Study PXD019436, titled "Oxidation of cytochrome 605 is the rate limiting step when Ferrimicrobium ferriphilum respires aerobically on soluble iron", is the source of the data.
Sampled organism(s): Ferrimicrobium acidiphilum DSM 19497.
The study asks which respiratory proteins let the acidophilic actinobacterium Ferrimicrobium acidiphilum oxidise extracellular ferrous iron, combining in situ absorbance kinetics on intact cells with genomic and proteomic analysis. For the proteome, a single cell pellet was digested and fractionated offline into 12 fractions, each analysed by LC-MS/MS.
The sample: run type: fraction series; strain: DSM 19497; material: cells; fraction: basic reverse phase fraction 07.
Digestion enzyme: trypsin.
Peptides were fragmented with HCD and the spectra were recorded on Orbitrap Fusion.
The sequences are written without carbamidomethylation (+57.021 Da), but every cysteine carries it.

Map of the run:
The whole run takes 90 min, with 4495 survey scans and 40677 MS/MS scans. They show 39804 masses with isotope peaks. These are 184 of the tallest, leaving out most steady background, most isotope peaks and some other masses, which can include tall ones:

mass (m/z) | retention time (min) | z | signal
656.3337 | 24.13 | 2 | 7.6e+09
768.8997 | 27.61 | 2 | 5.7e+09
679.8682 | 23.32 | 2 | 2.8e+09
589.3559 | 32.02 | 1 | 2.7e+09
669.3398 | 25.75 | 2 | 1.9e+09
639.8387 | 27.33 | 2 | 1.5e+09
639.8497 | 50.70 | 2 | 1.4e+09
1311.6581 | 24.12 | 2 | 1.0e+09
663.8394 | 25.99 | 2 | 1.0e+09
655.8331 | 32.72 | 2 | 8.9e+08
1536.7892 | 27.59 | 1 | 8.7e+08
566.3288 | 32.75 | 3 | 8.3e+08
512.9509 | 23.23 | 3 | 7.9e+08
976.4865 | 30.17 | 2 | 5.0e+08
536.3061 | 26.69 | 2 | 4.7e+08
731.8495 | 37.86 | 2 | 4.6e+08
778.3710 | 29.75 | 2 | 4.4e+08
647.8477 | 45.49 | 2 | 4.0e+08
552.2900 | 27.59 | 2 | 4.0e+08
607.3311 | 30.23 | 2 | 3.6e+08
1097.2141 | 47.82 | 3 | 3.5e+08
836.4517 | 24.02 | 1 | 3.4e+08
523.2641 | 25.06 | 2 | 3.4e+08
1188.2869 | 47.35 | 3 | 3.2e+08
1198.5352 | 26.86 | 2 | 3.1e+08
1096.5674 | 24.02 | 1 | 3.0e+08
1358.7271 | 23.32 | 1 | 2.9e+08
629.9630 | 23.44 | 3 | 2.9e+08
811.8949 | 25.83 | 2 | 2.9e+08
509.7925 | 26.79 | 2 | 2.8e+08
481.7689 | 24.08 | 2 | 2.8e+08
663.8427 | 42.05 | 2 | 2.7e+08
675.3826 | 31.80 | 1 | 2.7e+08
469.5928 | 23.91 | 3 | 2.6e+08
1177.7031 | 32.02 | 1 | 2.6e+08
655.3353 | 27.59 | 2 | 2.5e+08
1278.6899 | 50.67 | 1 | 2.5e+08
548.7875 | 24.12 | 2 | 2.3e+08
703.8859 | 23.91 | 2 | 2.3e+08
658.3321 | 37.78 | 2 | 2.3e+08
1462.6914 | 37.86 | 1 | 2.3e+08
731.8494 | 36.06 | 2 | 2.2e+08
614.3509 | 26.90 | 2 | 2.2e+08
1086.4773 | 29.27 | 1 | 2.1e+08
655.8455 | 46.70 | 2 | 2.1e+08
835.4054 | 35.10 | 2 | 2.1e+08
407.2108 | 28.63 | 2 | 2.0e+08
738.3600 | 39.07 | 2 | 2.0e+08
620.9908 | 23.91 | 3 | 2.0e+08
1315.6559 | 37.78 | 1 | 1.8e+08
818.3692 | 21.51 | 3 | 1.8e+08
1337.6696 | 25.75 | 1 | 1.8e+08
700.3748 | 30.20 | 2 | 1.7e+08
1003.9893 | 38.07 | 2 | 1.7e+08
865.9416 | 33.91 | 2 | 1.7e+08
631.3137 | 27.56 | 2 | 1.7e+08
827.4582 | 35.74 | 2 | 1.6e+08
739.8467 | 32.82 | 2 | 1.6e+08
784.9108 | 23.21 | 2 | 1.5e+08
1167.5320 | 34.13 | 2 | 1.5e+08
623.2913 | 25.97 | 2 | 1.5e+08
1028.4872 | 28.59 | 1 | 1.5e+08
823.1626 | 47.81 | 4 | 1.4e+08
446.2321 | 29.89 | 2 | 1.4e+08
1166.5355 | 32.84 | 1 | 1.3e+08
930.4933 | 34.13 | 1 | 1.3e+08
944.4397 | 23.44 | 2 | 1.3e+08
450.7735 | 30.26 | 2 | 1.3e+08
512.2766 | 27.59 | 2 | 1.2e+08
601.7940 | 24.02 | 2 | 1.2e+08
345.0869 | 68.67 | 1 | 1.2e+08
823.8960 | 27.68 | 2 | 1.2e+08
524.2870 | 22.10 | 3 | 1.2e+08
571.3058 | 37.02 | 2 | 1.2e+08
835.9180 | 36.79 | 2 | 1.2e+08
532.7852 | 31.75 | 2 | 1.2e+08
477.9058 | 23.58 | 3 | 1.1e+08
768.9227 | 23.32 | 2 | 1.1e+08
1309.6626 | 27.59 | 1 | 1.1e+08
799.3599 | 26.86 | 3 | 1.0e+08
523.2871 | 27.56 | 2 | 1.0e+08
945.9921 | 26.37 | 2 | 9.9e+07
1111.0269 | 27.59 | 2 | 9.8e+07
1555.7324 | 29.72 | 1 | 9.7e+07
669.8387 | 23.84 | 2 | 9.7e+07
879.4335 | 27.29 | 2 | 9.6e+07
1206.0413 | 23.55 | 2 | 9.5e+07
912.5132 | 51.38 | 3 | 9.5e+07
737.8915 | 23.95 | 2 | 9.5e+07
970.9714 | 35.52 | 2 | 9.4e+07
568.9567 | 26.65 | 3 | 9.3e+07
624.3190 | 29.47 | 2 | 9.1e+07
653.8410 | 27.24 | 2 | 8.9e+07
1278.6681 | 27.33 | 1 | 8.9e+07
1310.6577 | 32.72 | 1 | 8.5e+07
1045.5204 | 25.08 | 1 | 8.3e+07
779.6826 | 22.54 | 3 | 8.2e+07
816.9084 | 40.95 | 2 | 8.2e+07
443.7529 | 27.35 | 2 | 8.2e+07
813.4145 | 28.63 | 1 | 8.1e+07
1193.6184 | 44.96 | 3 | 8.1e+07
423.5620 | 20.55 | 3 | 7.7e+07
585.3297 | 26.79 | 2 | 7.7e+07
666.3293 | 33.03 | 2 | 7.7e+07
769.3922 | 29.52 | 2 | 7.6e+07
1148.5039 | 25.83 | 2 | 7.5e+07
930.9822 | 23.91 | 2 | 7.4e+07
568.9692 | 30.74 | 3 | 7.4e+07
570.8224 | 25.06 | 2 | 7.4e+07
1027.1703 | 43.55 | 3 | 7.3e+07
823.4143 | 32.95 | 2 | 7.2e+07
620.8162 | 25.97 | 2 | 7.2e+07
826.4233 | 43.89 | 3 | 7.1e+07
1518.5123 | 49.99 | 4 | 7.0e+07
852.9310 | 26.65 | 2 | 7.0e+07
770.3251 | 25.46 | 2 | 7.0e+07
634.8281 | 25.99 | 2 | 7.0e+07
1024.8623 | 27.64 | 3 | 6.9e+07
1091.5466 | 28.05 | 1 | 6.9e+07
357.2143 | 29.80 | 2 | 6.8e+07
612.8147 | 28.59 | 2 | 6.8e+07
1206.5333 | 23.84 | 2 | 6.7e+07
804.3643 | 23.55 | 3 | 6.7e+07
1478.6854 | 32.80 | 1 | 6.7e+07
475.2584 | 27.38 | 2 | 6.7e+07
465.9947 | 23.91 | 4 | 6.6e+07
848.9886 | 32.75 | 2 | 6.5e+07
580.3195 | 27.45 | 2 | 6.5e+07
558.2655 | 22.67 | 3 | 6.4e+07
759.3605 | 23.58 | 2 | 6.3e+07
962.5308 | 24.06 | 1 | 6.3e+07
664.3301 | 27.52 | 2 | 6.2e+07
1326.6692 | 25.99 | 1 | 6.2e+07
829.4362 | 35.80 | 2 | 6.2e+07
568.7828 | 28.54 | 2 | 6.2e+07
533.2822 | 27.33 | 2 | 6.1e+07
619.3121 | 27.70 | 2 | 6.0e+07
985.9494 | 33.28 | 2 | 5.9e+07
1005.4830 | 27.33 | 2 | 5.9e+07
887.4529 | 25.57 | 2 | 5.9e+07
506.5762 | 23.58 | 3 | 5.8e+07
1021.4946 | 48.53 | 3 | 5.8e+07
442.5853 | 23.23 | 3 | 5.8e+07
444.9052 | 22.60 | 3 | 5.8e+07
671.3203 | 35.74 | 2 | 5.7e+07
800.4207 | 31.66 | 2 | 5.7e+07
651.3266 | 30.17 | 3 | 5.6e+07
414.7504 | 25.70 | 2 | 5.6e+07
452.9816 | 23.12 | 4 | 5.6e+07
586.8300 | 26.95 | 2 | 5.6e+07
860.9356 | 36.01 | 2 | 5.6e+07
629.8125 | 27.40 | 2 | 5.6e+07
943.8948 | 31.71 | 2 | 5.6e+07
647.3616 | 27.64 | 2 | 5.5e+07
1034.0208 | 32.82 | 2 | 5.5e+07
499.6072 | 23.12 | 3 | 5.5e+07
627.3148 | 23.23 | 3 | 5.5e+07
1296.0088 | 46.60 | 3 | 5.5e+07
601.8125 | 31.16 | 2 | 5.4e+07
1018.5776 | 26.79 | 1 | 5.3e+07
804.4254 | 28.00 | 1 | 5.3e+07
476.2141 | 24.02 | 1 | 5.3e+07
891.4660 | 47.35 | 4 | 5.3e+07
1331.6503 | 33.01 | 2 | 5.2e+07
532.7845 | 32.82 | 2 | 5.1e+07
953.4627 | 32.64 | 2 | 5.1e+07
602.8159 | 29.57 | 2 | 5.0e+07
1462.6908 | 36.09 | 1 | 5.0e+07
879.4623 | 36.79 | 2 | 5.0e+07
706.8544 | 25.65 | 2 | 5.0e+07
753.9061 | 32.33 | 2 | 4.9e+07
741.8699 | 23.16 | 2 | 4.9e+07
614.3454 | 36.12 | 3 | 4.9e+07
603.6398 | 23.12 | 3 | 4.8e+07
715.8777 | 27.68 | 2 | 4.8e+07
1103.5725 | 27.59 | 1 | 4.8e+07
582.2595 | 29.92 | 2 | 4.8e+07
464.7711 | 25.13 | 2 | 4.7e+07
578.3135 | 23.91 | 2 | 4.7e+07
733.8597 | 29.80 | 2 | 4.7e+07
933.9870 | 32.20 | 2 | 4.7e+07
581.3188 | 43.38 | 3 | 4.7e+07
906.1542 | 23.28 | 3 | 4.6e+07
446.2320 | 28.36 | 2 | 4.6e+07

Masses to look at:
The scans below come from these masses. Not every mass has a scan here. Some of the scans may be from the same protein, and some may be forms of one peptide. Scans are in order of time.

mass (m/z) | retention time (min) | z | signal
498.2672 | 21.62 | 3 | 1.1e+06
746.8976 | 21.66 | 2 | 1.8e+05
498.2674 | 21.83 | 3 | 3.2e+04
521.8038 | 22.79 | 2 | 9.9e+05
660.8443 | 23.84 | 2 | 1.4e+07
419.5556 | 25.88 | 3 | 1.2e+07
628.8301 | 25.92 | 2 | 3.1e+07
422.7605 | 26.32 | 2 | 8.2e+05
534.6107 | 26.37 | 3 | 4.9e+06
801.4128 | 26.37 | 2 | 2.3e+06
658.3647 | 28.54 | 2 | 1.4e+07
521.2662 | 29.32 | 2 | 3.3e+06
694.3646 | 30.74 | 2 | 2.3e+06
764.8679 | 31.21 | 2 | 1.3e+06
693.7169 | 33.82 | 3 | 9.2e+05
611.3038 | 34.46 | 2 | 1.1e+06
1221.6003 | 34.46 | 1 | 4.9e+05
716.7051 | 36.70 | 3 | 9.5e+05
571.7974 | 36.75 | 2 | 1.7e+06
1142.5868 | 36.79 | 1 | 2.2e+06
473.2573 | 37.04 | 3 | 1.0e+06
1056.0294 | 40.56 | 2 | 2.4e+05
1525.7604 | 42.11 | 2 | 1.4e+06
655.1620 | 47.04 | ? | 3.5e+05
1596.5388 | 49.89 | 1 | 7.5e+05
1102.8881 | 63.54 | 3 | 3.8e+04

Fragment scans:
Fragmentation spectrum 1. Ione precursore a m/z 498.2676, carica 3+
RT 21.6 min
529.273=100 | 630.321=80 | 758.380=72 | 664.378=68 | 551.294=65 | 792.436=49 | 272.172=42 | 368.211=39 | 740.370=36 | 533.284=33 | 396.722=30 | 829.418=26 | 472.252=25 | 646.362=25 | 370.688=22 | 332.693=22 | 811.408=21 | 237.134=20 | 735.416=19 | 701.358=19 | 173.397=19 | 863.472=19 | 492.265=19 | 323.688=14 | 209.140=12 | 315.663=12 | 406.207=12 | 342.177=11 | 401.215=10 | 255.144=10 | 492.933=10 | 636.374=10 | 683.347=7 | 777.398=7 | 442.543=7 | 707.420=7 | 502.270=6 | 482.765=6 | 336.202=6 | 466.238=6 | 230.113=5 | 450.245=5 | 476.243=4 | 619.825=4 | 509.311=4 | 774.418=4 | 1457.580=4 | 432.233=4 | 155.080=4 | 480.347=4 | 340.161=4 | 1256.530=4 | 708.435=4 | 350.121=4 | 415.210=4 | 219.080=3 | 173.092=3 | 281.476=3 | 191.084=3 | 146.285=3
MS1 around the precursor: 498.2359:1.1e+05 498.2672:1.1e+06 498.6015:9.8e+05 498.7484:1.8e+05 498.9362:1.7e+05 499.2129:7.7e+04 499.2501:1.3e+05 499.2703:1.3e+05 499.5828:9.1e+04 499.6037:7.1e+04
Suggested sequence: HVVGGTLAGATGAEPR
Posterior probability: 0.99
Could also be: none
Source protein: D-3-phosphoglycerate dehydrogenase (serA, A0A0D8FW32)
Fragment ions: 529.273 y5; 630.321 y6; 758.380 y8; 664.378 b7; 551.294 b6; 792.436 b9; 272.172 y2; 368.211 b8++; 740.370 y8-H2O; 533.284 b6-H2O; 396.722 b9++; 829.418 y9; 472.252 y4; 646.362 b7-H2O; 370.688 y8-H2O++; 332.693 b7++; 811.408 y9-H2O; 237.134 b2; 735.416 b8; 701.358 y7; 863.472 b10; 492.265 precursor-H2O+++; 323.688 b7-H2O++; 209.140 a2; 315.663 y6++; 406.207 y9-H2O++; 342.177 y7-H2O++; 401.215 y3; 255.144 y2-NH3; 683.347 y7-H2O; 707.420 a8; 502.270 b12-H2O++; 482.765 b11++; 336.202 b3; 230.113 int. GAT; 450.245 b5; 619.825 y14-H2O++; 155.080 int. AT-H2O; 415.210 y9++; 173.092 int. AT

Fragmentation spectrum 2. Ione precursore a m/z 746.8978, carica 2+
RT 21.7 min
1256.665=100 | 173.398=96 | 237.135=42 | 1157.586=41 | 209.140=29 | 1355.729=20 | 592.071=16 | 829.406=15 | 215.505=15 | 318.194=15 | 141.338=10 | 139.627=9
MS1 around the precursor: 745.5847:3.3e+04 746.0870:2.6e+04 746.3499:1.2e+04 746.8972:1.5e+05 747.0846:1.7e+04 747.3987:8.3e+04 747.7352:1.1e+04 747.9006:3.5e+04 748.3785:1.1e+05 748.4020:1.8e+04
Suggested sequence: HVVGGTLAGATGAEPR
Posterior probability: 0.90
Could also be: none
Source protein: D-3-phosphoglycerate dehydrogenase (serA, A0A0D8FW32)
Fragment ions: 1256.665 y14; 237.135 b2; 1157.586 y13; 209.140 a2; 1355.729 y15; 829.406 y9; 318.194 b3-H2O

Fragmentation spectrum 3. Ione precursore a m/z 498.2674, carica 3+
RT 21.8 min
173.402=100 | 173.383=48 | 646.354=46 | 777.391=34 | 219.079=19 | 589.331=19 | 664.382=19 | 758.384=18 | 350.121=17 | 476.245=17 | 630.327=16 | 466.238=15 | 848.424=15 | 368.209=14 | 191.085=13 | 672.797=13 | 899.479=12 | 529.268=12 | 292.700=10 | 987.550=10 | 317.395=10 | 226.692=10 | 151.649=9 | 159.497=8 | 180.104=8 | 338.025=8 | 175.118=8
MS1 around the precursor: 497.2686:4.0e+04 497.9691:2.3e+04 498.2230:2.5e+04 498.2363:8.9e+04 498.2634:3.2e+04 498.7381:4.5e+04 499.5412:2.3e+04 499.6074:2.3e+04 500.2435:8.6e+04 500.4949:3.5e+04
Same precursor as scan 1 and at about the same time. The peaks in common include scan 1's b7, b8++, y5, y6 and y8.
Suggested sequence: HVVGGTLAGATGAEPR
Posterior probability: 0.80
Could also be: none
Source protein: D-3-phosphoglycerate dehydrogenase (serA, A0A0D8FW32), if the peptide is right
Fragment ions: 646.354 b7-H2O; 664.382 b7; 758.384 y8; 630.327 y6; 368.209 b8++; 529.268 y5; 175.118 y1

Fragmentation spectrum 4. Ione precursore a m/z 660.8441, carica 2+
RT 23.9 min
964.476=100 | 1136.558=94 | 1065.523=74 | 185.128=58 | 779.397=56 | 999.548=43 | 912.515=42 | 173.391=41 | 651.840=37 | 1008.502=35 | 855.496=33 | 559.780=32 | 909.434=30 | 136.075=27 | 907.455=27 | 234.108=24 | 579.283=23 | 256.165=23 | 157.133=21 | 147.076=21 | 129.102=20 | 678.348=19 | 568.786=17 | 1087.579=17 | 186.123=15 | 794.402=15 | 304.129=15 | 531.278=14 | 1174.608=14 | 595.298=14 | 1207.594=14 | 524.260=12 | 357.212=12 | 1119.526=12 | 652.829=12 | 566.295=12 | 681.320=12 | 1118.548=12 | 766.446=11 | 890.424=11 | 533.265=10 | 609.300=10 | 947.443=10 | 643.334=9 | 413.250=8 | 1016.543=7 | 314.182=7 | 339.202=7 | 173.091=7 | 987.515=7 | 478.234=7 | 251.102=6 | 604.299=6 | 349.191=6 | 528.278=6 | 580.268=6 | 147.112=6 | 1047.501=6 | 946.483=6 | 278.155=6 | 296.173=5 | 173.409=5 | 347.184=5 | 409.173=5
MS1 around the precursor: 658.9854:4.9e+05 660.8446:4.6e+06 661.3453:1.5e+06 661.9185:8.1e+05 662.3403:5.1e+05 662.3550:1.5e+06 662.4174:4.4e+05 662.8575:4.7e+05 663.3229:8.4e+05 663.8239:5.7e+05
Suggested sequence: LAATGQTVTEAMK
Posterior probability: 0.99
Could also be: none
Source protein: Nickel transport system permease protein NikB (nikB, A0A0D8FQF7)
Fragment ions: 964.476 y9; 1136.558 y11; 1065.523 y10; 185.128 b2; 779.397 y7; 651.840 precursor-H2O++; 559.780 y11-H2O++; 907.455 y8; 579.283 y5; 256.165 b3; 157.133 a2; 129.102 y1-H2O; 678.348 y6; 568.786 y11++; 595.298 y12-H2O++; 1207.594 y12; 524.260 y10-H2O++; 357.212 b4; 1119.526 y11-NH3; 1118.548 y11-H2O; 890.424 y8-NH3; 533.265 y10++; 947.443 y9-NH3; 643.334 b7; 339.202 b4-H2O; 173.091 int. AT; 478.234 y4; 604.299 y12++; 349.191 y3; 147.112 y1; 1047.501 y10-H2O; 278.155 y2

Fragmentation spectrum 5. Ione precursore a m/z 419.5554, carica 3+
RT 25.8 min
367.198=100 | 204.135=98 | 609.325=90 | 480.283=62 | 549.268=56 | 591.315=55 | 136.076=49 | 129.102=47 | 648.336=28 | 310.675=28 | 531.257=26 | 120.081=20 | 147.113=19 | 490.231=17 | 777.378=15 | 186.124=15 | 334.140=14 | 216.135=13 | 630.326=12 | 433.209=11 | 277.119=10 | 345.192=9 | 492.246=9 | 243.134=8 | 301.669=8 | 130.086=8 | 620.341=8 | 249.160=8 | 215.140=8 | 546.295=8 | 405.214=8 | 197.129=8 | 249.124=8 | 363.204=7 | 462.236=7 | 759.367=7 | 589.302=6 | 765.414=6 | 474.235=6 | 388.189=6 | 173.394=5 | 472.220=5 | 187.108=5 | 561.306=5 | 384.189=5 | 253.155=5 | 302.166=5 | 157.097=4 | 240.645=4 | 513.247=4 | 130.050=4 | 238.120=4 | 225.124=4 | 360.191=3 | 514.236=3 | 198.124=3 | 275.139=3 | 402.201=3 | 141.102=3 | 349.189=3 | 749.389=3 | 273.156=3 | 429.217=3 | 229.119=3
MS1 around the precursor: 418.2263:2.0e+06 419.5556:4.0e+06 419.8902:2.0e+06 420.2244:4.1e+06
Suggested sequence: SKFEGVELYGK
Posterior probability: 0.99
Could also be: none
Source protein: D-3-phosphoglycerate dehydrogenase (serA, A0A0D8FW32)
Fragment ions: 367.198 y3; 204.135 y2; 609.325 y5; 480.283 y4; 549.268 b5; 591.315 y5-H2O; 136.076 immonium Y; 129.102 y1-H2O; 648.336 b6; 531.257 b5-H2O; 120.081 immonium F; 147.113 y1; 777.378 b7; 186.124 y2-H2O; 334.140 int. FEG; 216.135 b2; 630.326 b6-H2O; 433.209 int. FEGV; 277.119 int. FE; 345.192 b3-H2O; 492.246 b4; 243.134 int. EL; 130.086 y1-NH3; 620.341 a6; 215.140 int. EL-CO; 405.214 int. KFE; 249.124 int. FE-CO; 363.204 b3; 462.236 int. KFEG; 759.367 b7-H2O; 765.414 y7; 474.235 b4-H2O; 187.108 y2-NH3; 157.097 int. GV; 240.645 y4++; 225.124 int. EL-H2O; 198.124 b2-H2O; 275.139 b5++; 349.189 y3-H2O; 749.389 a7; 229.119 int. VE

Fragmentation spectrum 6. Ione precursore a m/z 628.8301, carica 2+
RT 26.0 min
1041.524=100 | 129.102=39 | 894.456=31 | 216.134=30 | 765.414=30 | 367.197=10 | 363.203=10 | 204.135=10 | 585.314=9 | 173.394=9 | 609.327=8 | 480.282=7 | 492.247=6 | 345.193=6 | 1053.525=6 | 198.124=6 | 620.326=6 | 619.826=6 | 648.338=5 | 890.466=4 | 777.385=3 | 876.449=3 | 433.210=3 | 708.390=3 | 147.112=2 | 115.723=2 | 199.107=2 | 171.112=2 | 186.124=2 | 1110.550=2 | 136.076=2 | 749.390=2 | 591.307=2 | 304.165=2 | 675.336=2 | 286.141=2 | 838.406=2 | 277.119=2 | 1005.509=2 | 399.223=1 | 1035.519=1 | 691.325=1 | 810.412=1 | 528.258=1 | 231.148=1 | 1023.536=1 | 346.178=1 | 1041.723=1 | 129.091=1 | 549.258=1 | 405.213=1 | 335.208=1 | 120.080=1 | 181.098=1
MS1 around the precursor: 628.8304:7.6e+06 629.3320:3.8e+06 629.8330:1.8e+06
Same neutral mass as scan 5, at another charge and at about the same time. Shared peaks include scan 5's b6, b7, y1, y2, y3, y4, y5 and y7.
Suggested sequence: SKFEGVELYGK
Posterior probability: 0.99
Could also be: none
Source protein: D-3-phosphoglycerate dehydrogenase (serA, A0A0D8FW32)
Fragment ions: 1041.524 y9; 129.102 y1-H2O; 894.456 y8; 216.134 b2; 765.414 y7; 367.197 y3; 363.203 b3; 204.135 y2; 585.314 y10++; 609.327 y5; 480.282 y4; 492.247 b4; 345.193 b3-H2O; 1053.525 b9; 198.124 b2-H2O; 620.326 precursor-H2O++ isotope; 619.826 precursor-H2O++; 648.338 b6; 890.466 b8; 777.385 b7; 876.449 y8-H2O; 433.210 int. FEGV; 708.390 y6; 147.112 y1; 199.107 b2-NH3; 186.124 y2-H2O; 1110.550 b10; 136.076 immonium Y; 286.141 int. EGV; 277.119 int. FE; 399.223 int. GVEL; 1035.519 b9-H2O; 346.178 b3-NH3; 405.213 int. KFE; 335.208 a3; 120.080 immonium F

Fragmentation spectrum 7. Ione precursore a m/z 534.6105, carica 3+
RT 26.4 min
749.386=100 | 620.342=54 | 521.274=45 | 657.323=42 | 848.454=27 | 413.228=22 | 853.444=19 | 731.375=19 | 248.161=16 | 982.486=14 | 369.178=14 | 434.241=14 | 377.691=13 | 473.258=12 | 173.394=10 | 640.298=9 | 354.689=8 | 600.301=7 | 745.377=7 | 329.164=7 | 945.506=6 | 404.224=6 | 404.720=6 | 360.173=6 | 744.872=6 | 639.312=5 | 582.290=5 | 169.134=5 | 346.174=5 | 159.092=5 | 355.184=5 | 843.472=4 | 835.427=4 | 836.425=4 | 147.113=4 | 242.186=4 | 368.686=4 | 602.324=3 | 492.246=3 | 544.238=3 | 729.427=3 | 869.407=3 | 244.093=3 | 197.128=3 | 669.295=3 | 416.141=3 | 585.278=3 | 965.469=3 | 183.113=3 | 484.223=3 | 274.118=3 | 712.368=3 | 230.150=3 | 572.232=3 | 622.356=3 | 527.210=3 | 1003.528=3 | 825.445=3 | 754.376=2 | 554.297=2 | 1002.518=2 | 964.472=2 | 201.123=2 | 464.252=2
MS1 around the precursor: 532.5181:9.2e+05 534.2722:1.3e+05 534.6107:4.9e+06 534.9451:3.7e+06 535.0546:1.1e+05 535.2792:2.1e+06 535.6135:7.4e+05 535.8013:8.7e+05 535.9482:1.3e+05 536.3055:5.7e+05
Suggested sequence: LKDQDGPVEVSWTK
Posterior probability: 0.99
Could also be: none
Source protein: NADH-quinone oxidoreductase (nqo3, A0A0D8FYQ4)
Fragment ions: 749.386 y6; 620.342 y5; 521.274 y4; 657.323 b6; 848.454 y7; 853.444 b8; 731.375 y6-H2O; 248.161 y2; 982.486 b9; 369.178 b7-NH3++; 434.241 y3; 377.691 b7++; 473.258 y8++; 640.298 b6-NH3; 600.301 b5; 745.377 y13++ isotope; 329.164 b6++; 945.506 y8; 744.872 y13++; 639.312 b6-H2O; 582.290 b5-H2O; 169.134 int. PV-CO; 159.092 immonium W; 835.427 b8-H2O; 836.425 b8-NH3; 147.113 y1; 242.186 b2; 368.686 b7-H2O++; 244.093 int. DQ; 197.128 int. PV; 416.141 int. DQDG; 965.469 b9-NH3; 274.118 int. SW; 230.150 y2-H2O; 825.445 a8; 754.376 b7; 964.472 b9-H2O; 464.252 y8-H2O++

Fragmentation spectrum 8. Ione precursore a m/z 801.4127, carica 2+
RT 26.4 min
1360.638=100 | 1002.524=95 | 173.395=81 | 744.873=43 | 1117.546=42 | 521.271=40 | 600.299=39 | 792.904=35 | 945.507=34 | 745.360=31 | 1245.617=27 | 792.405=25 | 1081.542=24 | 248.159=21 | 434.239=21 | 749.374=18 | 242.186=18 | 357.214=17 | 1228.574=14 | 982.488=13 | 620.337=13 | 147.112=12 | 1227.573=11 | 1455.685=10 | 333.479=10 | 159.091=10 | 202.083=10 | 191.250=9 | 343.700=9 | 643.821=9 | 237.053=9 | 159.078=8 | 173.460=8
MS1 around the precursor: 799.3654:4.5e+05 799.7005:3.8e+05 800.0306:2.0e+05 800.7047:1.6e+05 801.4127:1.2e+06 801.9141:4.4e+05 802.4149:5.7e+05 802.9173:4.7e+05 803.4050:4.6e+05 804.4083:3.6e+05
Same neutral mass as scan 7, at another charge and at about the same time. Recurring here: that scan's y1, y2, y3, y4, y5, y6, y8 and y13++.
Suggested sequence: LKDQDGPVEVSWTK
Posterior probability: 0.99
Could also be: none
Source protein: NADH-quinone oxidoreductase (nqo3, A0A0D8FYQ4)
Fragment ions: 1360.638 y12; 1002.524 y9; 744.873 y13++; 1117.546 y10; 521.271 y4; 600.299 b5; 792.904 precursor-NH3++; 945.507 y8; 1245.617 y11; 792.405 precursor-H2O++; 1081.542 b10; 248.159 y2; 434.239 y3; 749.374 y6; 242.186 b2; 357.214 b3; 1228.574 y11-NH3; 982.488 b9; 620.337 y5; 147.112 y1; 1455.685 b13; 159.091 immonium W

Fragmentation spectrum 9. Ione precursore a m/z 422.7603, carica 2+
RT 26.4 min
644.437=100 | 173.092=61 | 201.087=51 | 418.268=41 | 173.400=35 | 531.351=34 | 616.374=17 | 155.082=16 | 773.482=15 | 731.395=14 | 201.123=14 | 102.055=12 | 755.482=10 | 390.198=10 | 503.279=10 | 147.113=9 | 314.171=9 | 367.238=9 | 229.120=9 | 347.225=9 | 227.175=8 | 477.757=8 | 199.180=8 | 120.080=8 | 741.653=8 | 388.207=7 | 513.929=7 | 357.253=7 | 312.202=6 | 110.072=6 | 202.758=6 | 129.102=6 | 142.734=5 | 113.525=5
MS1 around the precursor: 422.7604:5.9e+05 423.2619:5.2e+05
Suggested sequence: AELIASIK
Posterior probability: 0.99
Could also be: none
Source protein: Orotate phosphoribosyltransferase (pyrE, A0A0D8FVG3)
Fragment ions: 644.437 y6; 173.092 a2; 201.087 b2; 418.268 y4; 531.351 y5; 773.482 y7; 201.123 y4-NH3++; 102.055 immonium E; 147.113 y1; 314.171 b3; 347.225 y3; 227.175 int. LI; 199.180 int. LI-CO; 129.102 y1-H2O

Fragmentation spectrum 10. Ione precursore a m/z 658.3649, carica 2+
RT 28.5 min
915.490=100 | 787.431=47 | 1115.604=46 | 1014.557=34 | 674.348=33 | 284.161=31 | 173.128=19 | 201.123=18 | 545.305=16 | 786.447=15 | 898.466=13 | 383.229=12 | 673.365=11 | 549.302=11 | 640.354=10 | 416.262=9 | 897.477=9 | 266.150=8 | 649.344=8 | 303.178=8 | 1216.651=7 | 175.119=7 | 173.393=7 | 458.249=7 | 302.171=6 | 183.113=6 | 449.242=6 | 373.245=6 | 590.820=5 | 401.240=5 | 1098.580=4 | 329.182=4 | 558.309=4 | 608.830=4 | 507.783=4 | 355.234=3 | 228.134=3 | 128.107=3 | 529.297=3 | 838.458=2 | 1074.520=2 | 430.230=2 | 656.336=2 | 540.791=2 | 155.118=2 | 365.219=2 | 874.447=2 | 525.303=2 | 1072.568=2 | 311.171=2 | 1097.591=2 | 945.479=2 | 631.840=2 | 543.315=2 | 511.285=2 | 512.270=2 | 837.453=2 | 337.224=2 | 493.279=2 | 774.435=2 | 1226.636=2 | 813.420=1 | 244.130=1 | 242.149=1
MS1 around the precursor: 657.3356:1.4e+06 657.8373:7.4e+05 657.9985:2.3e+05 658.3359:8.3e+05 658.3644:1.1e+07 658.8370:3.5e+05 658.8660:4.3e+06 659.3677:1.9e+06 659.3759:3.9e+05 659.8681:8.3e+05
Suggested sequence: VTTVQLQ[Deamidated]ELQR
Posterior probability: 0.98
Could also be: none
Source protein: 50S ribosomal protein L25 (rplY, A0A0D8FUX0)
Fragment ions: 915.490 y7; 787.431 y6; 1115.604 y9; 1014.557 y8; 674.348 y5; 284.161 b3-H2O; 173.128 a2; 201.123 b2; 545.305 y4; 898.466 y7-NH3; 383.229 b4-H2O; 549.302 y9-H2O++; 416.262 y3; 897.477 y7-H2O; 303.178 y2; 1216.651 y10; 175.119 y1; 458.249 y7++; 302.171 b3; 183.113 b2-H2O; 449.242 y7-H2O++; 373.245 a4; 401.240 b4; 1098.580 y9-NH3; 329.182 int. TVQ; 558.309 y9++; 608.830 y10++; 507.783 y8++; 228.134 int. VQ; 529.297 b5; 430.230 int. TTVQ; 656.336 y5-H2O; 311.171 int. TVQ-H2O; 1097.591 y9-H2O; 511.285 b5-H2O; 512.270 b5-NH3; 242.149 int. QL

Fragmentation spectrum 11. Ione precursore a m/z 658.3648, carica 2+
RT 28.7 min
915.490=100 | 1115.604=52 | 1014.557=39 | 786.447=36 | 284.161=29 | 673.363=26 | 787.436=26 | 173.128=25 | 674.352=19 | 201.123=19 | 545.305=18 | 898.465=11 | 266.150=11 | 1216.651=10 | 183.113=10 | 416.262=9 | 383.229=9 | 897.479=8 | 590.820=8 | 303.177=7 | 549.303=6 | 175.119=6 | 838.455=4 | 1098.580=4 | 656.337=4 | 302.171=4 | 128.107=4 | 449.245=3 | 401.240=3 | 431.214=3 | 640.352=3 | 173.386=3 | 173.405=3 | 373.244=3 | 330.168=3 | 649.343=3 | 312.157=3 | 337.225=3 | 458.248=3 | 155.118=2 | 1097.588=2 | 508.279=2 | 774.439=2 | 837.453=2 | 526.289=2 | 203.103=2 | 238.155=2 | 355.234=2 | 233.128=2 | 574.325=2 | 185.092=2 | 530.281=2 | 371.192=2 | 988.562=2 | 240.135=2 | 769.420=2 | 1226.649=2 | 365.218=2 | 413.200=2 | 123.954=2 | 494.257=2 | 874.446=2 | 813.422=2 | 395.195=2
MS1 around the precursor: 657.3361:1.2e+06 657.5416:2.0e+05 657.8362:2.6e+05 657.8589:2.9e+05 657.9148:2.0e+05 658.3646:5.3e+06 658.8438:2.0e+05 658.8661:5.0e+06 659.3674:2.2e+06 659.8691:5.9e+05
Same precursor as scan 10 and at about the same time. A modification may sit on another residue here, which would move the fragments between the two sites. Recurring here: scan 10's y2, y3, y4, y7, y7++, y8, y9 and y10.
Suggested sequence: VTTVQ[Deamidated]LQELQR
Posterior probability: 0.98
Could also be: none
Source protein: 50S ribosomal protein L25 (rplY, A0A0D8FUX0)
Fragment ions: 915.490 y7; 1115.604 y9; 1014.557 y8; 786.447 y6; 284.161 b3-H2O; 673.363 y5; 173.128 a2; 201.123 b2; 545.305 y4; 898.465 y7-NH3; 1216.651 y10; 183.113 b2-H2O; 416.262 y3; 383.229 b4-H2O; 897.479 y7-H2O; 303.177 y2; 549.303 y9-H2O++; 175.119 y1; 1098.580 y9-NH3; 656.337 y5-NH3; 302.171 b3; 449.245 y7-H2O++; 401.240 b4; 431.214 int. TTVQ[Deamidated]; 373.244 a4; 330.168 int. TVQ[Deamidated]; 312.157 int. TVQ[Deamidated]-H2O; 458.248 y7++; 1097.588 y9-H2O; 203.103 int. TT; 185.092 int. TT-H2O; 530.281 b5; 371.192 int. Q[Deamidated]LQ; 769.420 y6-NH3

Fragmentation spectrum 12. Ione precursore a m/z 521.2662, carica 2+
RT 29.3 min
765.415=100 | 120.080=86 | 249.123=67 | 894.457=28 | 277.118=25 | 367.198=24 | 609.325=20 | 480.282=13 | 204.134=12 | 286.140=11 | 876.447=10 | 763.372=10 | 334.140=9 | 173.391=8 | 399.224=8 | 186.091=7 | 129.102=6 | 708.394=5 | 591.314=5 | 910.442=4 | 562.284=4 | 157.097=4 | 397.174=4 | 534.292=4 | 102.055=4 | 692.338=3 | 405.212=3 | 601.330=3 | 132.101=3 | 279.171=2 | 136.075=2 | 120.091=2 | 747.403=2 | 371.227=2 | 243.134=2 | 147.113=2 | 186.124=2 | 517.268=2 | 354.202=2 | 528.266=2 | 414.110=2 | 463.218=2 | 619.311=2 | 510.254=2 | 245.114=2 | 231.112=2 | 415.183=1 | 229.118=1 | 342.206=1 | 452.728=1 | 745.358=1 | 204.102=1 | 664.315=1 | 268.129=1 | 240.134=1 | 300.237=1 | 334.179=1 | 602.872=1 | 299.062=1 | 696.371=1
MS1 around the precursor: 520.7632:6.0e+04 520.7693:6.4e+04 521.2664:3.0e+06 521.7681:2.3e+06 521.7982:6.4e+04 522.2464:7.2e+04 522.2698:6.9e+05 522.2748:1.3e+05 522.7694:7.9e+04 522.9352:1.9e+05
Relative to scan 5, the neutral mass is about 215.13 Da lighter. The peaks in common include scan 5's y1, y2, y3, y4, y5 and y7. Moved by the same mass: that scan's b4 to 277.118 (b2 here), b5 to 334.140 (b3 here).
Suggested sequence: FEGVELYGK
Posterior probability: 0.99
Could also be: none
Source protein: D-3-phosphoglycerate dehydrogenase (serA, A0A0D8FW32)
Fragment ions: 765.415 y7; 120.080 immonium F; 249.123 a2; 894.457 y8; 277.118 b2; 367.198 y3; 609.325 y5; 480.282 y4; 204.134 y2; 286.140 int. EGV; 876.447 y8-H2O; 334.140 b3; 399.224 int. GVEL; 129.102 y1-H2O; 708.394 y6; 591.314 y5-H2O; 157.097 int. GV; 102.055 immonium E; 136.075 immonium Y; 747.403 y7-H2O; 243.134 int. EL; 147.113 y1; 186.124 y2-H2O; 463.218 int. ELYG; 415.183 int. EGVE; 229.118 int. VE; 268.129 int. EGV-H2O; 334.179 int. LYG

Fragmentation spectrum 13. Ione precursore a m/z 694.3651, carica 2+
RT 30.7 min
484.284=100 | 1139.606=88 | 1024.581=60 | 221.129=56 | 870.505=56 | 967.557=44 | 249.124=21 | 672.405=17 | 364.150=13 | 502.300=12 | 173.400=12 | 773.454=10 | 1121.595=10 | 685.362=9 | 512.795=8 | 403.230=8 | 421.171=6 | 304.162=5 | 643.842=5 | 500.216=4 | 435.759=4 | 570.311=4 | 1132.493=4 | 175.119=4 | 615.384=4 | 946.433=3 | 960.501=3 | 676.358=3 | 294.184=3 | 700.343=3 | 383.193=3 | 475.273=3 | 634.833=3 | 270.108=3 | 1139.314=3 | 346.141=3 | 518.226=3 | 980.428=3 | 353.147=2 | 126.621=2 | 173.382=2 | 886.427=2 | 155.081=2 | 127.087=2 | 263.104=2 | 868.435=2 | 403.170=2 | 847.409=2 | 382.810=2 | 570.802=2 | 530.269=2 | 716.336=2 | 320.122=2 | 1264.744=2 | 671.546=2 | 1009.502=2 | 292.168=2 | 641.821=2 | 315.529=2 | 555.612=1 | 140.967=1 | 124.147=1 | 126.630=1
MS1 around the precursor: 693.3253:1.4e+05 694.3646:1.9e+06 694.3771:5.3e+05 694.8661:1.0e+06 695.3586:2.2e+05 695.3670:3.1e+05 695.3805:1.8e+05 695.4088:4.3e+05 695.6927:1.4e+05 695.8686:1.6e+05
Suggested sequence: TFDGPPTGIVVER
Posterior probability: 0.99
Could also be: none
Source protein: Ribulose bisphosphate carboxylase large chain (cbbL, A0A0D8FYF3)
Fragment ions: 484.284 y9++; 1139.606 y11; 1024.581 y10; 221.129 a2; 870.505 y8; 967.557 y9; 249.124 b2; 672.405 y6; 364.150 b3; 502.300 y4; 773.454 y7; 1121.595 y11-H2O; 685.362 precursor-H2O++; 512.795 y10++; 403.230 y3; 421.171 b4; 304.162 y2; 643.842 y12++; 500.216 b5-H2O; 435.759 y8++; 570.311 y11++; 175.119 y1; 615.384 y5; 475.273 y9-H2O++; 634.833 y12-H2O++; 270.108 int. DGP; 346.141 b3-H2O; 518.226 b5; 886.427 b9; 155.081 int. GP; 127.087 int. GP-CO; 263.104 int. FD; 320.122 int. FDG

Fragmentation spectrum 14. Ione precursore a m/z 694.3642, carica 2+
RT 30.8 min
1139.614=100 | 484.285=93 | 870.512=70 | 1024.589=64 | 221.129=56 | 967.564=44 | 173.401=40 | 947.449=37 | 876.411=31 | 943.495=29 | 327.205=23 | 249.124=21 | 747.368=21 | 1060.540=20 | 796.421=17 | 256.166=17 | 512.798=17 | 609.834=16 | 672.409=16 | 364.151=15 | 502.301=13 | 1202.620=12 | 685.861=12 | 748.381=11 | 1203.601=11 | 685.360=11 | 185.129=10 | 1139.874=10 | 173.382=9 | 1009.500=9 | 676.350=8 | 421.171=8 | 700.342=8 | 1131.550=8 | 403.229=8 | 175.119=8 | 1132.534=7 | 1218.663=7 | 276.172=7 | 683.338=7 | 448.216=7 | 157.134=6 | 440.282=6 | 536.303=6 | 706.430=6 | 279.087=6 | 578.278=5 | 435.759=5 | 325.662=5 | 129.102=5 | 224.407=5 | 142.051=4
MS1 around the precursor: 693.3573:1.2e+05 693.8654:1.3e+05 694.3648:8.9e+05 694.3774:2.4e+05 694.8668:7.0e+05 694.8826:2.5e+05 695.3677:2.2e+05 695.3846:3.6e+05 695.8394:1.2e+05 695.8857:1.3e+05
The same precursor as scan 13 and at about the same time. The peaks in common include scan 13's y6, y8, y8++, y9, y9++, y10, y10++ and y11.
Suggested sequence: TFDGPPTGIVVER
Posterior probability: 0.99
Could also be: none
Source protein: Ribulose bisphosphate carboxylase large chain (cbbL, A0A0D8FYF3)
Fragment ions: 1139.614 y11; 484.285 y9++; 870.512 y8; 1024.589 y10; 221.129 a2; 967.564 y9; 249.124 b2; 512.798 y10++; 672.409 y6; 364.151 b3; 502.301 y4; 685.861 precursor-NH3++; 685.360 precursor-H2O++; 421.171 b4; 403.229 y3; 175.119 y1; 435.759 y8++
Further peaks fit a co-eluting peptide: AIAALAEGIESGER/2 at m/z 693.87, with 185.129 b2; 256.166 b3; 327.205 b4; 448.216 y4; 747.368 y7; 876.411 y8; 947.449 y9; 1060.540 y10

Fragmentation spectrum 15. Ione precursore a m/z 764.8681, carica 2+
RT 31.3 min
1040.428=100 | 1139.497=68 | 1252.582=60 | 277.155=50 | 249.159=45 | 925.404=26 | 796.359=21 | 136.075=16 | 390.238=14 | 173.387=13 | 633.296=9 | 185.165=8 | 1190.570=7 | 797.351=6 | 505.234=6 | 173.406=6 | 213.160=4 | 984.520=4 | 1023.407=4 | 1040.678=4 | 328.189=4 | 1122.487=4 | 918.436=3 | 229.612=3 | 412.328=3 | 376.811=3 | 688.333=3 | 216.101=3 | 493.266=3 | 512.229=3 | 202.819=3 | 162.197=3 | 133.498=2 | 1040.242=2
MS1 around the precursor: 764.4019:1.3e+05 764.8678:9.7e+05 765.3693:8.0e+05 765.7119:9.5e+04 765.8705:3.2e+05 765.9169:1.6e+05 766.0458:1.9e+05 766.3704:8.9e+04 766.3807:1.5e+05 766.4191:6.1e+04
Suggested sequence: YLLVDEYQDTNR
Posterior probability: 0.99
Could also be: none
Source protein: ATP-dependent DNA helicase UvrD1 (pcrA, A0A0D8FX22)
Fragment ions: 1040.428 y8; 1139.497 y9; 1252.582 y10; 277.155 b2; 249.159 a2; 925.404 y7; 796.359 y6; 136.075 immonium Y; 390.238 b3; 633.296 y5; 185.165 int. LV-CO; 505.234 y4; 213.160 int. LV; 1023.407 y8-NH3; 328.189 int. LVD

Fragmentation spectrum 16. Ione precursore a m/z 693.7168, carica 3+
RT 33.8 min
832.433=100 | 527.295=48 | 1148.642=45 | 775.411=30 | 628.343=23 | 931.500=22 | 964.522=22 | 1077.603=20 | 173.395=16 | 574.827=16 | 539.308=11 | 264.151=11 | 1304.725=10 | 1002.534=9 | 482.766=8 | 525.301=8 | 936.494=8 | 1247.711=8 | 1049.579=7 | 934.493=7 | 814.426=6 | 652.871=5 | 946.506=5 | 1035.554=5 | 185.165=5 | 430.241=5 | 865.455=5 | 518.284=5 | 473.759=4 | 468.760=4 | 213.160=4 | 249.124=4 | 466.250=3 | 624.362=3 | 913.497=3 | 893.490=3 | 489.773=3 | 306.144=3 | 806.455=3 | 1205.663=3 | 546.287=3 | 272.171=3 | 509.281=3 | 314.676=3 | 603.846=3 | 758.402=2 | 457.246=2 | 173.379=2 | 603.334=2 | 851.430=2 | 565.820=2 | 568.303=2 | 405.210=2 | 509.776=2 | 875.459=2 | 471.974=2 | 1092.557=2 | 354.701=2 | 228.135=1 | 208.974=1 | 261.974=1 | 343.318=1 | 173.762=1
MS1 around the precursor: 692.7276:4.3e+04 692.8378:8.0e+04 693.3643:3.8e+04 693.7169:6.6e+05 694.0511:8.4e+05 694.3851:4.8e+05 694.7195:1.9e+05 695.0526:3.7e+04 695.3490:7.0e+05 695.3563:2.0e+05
Suggested sequence: VLSGIAHGASALAVGFTPSAPR
Posterior probability: 0.99
Could also be: none
Source protein: NADH-quinone oxidoreductase (nqo3, A0A0D8FYQ4)
Fragment ions: 832.433 y8; 527.295 y5; 1148.642 b13; 775.411 y7; 628.343 y6; 931.500 y9; 964.522 b11; 1077.603 b12; 574.827 b13++; 539.308 b12++; 264.151 y5++; 1304.725 b15; 1002.534 y10; 482.766 b11++; 1247.711 b14; 814.426 y8-H2O; 652.871 b15++; 946.506 b11-H2O; 185.165 a2; 430.241 y4; 473.759 b11-H2O++; 213.160 b2; 249.124 int. FT; 466.250 y9++; 624.362 b14++; 913.497 y9-H2O; 893.490 b10; 306.144 int. GFT; 806.455 b9; 272.171 y2; 509.281 y5-H2O; 314.676 y6++; 457.246 y9-H2O++; 565.820 b13-H2O++; 228.135 int. AVG

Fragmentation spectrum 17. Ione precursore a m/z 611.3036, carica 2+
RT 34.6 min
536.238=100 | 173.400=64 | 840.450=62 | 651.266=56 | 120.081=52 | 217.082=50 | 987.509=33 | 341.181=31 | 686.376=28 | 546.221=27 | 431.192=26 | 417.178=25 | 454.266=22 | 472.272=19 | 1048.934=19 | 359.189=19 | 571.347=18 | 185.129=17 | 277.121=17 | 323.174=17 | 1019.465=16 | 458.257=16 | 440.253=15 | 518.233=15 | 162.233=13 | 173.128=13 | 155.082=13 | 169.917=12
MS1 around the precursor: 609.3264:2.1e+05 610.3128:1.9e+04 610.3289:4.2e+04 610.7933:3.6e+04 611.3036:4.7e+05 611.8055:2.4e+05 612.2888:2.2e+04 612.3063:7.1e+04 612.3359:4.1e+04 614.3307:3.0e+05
Suggested sequence: IASSIVDPGFES
Posterior probability: 0.99
Could also be: none
Source protein: Chromosome-partitioning protein Spo0J (spo0C, A0A0D8FU15)
Fragment ions: 536.238 y5; 840.450 b9; 651.266 y6; 120.081 immonium F; 217.082 y2-H2O; 987.509 b10; 341.181 b4-H2O; 686.376 b7; 431.192 int. PGFE; 417.178 int. DPGF; 454.266 b5-H2O; 472.272 b5; 359.189 b4; 571.347 b6; 185.129 b2; 277.121 int. FE; 1019.465 y10-H2O; 518.233 y5-H2O; 155.082 int. PG

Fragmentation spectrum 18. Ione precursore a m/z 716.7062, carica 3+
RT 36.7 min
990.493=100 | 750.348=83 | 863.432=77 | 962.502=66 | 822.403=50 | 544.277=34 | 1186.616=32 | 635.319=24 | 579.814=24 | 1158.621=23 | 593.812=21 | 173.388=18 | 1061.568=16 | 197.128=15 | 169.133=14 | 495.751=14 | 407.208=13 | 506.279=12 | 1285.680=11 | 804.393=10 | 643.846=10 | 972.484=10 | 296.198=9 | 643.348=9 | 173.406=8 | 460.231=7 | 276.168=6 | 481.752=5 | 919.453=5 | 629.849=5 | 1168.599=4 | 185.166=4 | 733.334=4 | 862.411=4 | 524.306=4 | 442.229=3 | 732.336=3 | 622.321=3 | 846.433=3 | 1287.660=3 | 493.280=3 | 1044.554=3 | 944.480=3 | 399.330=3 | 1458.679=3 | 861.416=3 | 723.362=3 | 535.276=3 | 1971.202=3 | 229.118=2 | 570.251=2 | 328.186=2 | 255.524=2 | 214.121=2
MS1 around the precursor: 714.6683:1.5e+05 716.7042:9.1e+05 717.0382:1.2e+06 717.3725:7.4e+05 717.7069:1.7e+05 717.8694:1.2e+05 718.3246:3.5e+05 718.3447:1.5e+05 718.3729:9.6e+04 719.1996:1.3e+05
Suggested sequence: ELIHEEAPAPVVLDEVMTR
Posterior probability: 0.99
Could also be: none
Source protein: ATP-dependent DNA helicase UvrD1 (pcrA, A0A0D8FX22)
Fragment ions: 990.493 b9; 750.348 y6; 863.432 y7; 962.502 y8; 822.403 b7; 544.277 b10++; 1186.616 b11; 635.319 y5; 579.814 y10++; 1158.621 y10; 593.812 b11++; 1061.568 y9; 197.128 int. PV; 169.133 int. PV-CO; 495.751 b9++; 407.208 y3; 506.279 y4; 1285.680 b12; 804.393 b7-H2O; 643.846 b12++ isotope; 972.484 b9-H2O; 296.198 int. PVV; 643.348 b12++; 460.231 b8++; 276.168 y2; 481.752 y8++; 919.453 b8; 1168.599 b11-H2O; 524.306 int. PVVLD; 732.336 y6-H2O; 622.321 b5; 493.280 b4; 1044.554 y9-NH3; 535.276 b10-H2O++; 229.118 int. LD; 328.186 int. VLD

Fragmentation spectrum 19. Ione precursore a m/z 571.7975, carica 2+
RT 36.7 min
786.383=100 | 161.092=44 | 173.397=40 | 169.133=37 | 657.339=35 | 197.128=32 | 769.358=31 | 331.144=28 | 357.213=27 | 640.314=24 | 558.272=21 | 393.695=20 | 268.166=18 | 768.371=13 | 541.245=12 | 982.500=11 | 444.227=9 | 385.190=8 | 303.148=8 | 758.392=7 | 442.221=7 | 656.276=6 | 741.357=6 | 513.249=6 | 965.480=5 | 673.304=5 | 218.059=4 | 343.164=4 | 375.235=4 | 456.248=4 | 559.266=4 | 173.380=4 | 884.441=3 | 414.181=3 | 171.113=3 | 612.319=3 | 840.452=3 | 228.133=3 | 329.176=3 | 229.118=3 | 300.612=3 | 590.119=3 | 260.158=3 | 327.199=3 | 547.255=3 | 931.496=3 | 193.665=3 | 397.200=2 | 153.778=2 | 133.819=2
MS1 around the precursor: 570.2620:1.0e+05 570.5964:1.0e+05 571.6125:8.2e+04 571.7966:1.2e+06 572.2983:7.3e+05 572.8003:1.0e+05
Suggested sequence: CGILNVEPVAA
Posterior probability: 0.99
Could also be: none
Source protein: DUF4232 domain-containing protein (FEAC_03240, A0A0D8FYV9)
Fragment ions: 786.383 b7; 161.092 y2; 169.133 int. PV-CO; 657.339 b6; 197.128 int. PV; 769.358 b7-NH3; 331.144 b3; 357.213 y4; 640.314 b6-NH3; 558.272 b5; 268.166 int. PVA; 768.371 b7-H2O; 541.245 b5-NH3; 982.500 b9; 444.227 b4; 303.148 a3; 965.480 b9-NH3; 218.059 b2; 343.164 int. NVE; 456.248 int. LNVE; 171.113 int. GI; 228.133 int. LN; 229.118 int. VE; 260.158 y3

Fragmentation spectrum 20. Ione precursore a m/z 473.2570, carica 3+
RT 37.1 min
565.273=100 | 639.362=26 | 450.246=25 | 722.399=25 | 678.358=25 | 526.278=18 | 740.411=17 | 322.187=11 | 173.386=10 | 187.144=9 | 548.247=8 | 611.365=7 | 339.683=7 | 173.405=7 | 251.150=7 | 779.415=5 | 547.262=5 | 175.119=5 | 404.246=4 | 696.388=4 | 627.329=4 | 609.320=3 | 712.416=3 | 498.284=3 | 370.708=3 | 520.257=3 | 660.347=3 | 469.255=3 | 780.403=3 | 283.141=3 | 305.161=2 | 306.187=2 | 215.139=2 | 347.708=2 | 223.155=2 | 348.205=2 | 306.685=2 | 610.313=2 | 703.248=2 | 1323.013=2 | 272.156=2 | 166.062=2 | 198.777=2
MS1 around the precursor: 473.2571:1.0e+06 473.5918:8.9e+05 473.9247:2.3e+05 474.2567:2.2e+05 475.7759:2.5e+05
Suggested sequence: LHAFGITLN[Deamidated]GAFR
Posterior probability: 0.99
Could also be: none
Source protein: Glycosyltransferase RgtA/B/C/D-like domain-containing protein (FEAC_15060, A0A0D8FUW1)
Fragment ions: 565.273 y5; 639.362 b6; 450.246 y4; 722.399 b7-H2O; 678.358 y6; 526.278 b5; 740.411 b7; 322.187 b3; 187.144 int. IT-CO; 548.247 y5-NH3; 611.365 a6; 339.683 y6++; 251.150 b2; 175.119 y1; 712.416 a7; 498.284 a5; 370.708 b7++; 469.255 b4; 283.141 y5++; 305.161 y2-NH3; 215.139 int. IT; 223.155 a2

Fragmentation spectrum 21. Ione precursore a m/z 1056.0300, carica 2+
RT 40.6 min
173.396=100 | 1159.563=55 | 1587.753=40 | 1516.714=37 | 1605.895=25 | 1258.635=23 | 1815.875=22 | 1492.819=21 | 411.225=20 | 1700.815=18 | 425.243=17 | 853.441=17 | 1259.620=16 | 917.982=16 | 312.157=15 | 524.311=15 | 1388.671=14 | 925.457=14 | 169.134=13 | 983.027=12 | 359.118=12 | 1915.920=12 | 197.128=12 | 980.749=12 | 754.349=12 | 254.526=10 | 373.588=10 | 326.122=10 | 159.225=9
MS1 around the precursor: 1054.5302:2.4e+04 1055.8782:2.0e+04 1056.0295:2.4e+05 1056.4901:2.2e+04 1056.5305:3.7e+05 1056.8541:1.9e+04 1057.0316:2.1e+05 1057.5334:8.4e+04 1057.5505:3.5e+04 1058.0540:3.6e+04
Suggested sequence: not identified

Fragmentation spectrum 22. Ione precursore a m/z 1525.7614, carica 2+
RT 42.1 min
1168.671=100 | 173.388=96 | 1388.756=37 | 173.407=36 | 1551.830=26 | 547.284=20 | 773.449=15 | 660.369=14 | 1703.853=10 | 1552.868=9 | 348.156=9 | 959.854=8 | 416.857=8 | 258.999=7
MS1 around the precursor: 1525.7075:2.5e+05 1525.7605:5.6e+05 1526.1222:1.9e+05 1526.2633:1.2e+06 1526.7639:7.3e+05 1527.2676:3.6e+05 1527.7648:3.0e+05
Suggested sequence: TYTLVNTGSTSCTLYGYPGLQLLGASGQK
Posterior probability: 0.60
Could also be: none
Source protein: DUF4232 domain-containing protein (FEAC_03240, A0A0D8FYV9), if the peptide is right
Fragment ions: 1168.671 y12; 1388.756 y14; 1551.830 y15; 547.284 y6; 773.449 y8; 660.369 y7; 348.156 b3-H2O

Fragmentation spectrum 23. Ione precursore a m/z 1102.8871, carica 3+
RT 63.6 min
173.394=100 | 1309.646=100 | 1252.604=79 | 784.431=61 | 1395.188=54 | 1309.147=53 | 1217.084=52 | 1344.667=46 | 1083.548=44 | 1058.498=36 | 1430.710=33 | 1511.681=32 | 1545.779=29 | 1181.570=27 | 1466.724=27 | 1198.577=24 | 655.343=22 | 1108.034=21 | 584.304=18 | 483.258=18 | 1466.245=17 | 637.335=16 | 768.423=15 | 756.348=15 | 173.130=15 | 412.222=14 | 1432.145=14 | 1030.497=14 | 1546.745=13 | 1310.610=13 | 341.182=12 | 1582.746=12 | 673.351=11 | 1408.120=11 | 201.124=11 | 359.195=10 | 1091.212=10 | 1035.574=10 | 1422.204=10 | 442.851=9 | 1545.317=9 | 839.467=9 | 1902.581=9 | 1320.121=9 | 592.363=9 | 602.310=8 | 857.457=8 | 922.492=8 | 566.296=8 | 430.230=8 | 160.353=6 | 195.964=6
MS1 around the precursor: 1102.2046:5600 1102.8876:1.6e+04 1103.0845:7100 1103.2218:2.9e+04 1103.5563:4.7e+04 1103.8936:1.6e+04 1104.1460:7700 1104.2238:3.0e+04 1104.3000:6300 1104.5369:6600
Suggested sequence: unassigned

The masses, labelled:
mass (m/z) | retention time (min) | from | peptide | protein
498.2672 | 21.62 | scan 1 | HVVGGTLAGATGAEPR | serA
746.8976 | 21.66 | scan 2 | HVVGGTLAGATGAEPR | serA
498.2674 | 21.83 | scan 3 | HVVGGTLAGATGAEPR (uncertain) | serA, if the peptide is right
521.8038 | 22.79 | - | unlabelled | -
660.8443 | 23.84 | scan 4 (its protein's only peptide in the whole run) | LAATGQTVTEAMK | nikB (rests on one peptide)
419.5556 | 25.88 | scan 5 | SKFEGVELYGK | serA
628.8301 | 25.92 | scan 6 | SKFEGVELYGK | serA
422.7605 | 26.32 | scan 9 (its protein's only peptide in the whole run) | AELIASIK | pyrE (rests on one peptide)
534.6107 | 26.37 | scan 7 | LKDQDGPVEVSWTK | nqo3
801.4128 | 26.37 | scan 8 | LKDQDGPVEVSWTK | nqo3
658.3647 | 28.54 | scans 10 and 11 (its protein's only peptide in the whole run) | VTTVQLQ[Deamidated]ELQR | rplY (rests on one peptide)
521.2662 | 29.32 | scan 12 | FEGVELYGK | serA
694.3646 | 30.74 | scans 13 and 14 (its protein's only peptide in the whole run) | TFDGPPTGIVVER | cbbL (rests on one peptide)
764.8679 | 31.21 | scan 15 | YLLVDEYQDTNR | pcrA
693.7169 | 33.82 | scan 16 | VLSGIAHGASALAVGFTPSAPR | nqo3
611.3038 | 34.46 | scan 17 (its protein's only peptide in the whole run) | IASSIVDPGFES | spo0C (rests on one peptide)
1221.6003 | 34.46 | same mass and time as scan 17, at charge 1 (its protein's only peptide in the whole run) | IASSIVDPGFES | spo0C (rests on one peptide)
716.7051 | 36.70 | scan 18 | ELIHEEAPAPVVLDEVMTR | pcrA
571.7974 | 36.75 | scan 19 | CGILNVEPVAA | DUF4232 domain-containing protein (A0A0D8FYV9)
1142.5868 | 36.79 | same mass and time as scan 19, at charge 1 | CGILNVEPVAA | DUF4232 domain-containing protein (A0A0D8FYV9)
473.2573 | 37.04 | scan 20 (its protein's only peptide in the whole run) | LHAFGITLN[Deamidated]GAFR | Glycosyltransferase RgtA/B/C/D-like domain-containing protein (A0A0D8FUW1) (rests on one peptide)
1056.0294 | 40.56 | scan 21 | unlabelled | -
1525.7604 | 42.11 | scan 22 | TYTLVNTGSTSCTLYGYPGLQLLGASGQK (uncertain) | DUF4232 domain-containing protein (A0A0D8FYV9), if the peptide is right
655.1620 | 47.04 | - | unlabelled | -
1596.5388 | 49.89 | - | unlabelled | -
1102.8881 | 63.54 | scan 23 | unlabelled | -

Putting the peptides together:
- Scans 1, 2, 5, 6 and 12: 3 peptides of D-3-phosphoglycerate dehydrogenase (serA, A0A0D8FW32). These scans cover residues 131-141 and 418-433 of its 527 residues. Scan 3 may belong here too.
- Scans 7, 8 and 16: 2 peptides of NADH-quinone oxidoreductase (nqo3, A0A0D8FYQ4). These scans cover residues 286-299 and 481-502 of its 838 residues.
- Scans 15 and 18: 2 peptides of ATP-dependent DNA helicase UvrD1 (pcrA, A0A0D8FX22). These scans cover residues 219-230 and 474-492 of its 713 residues.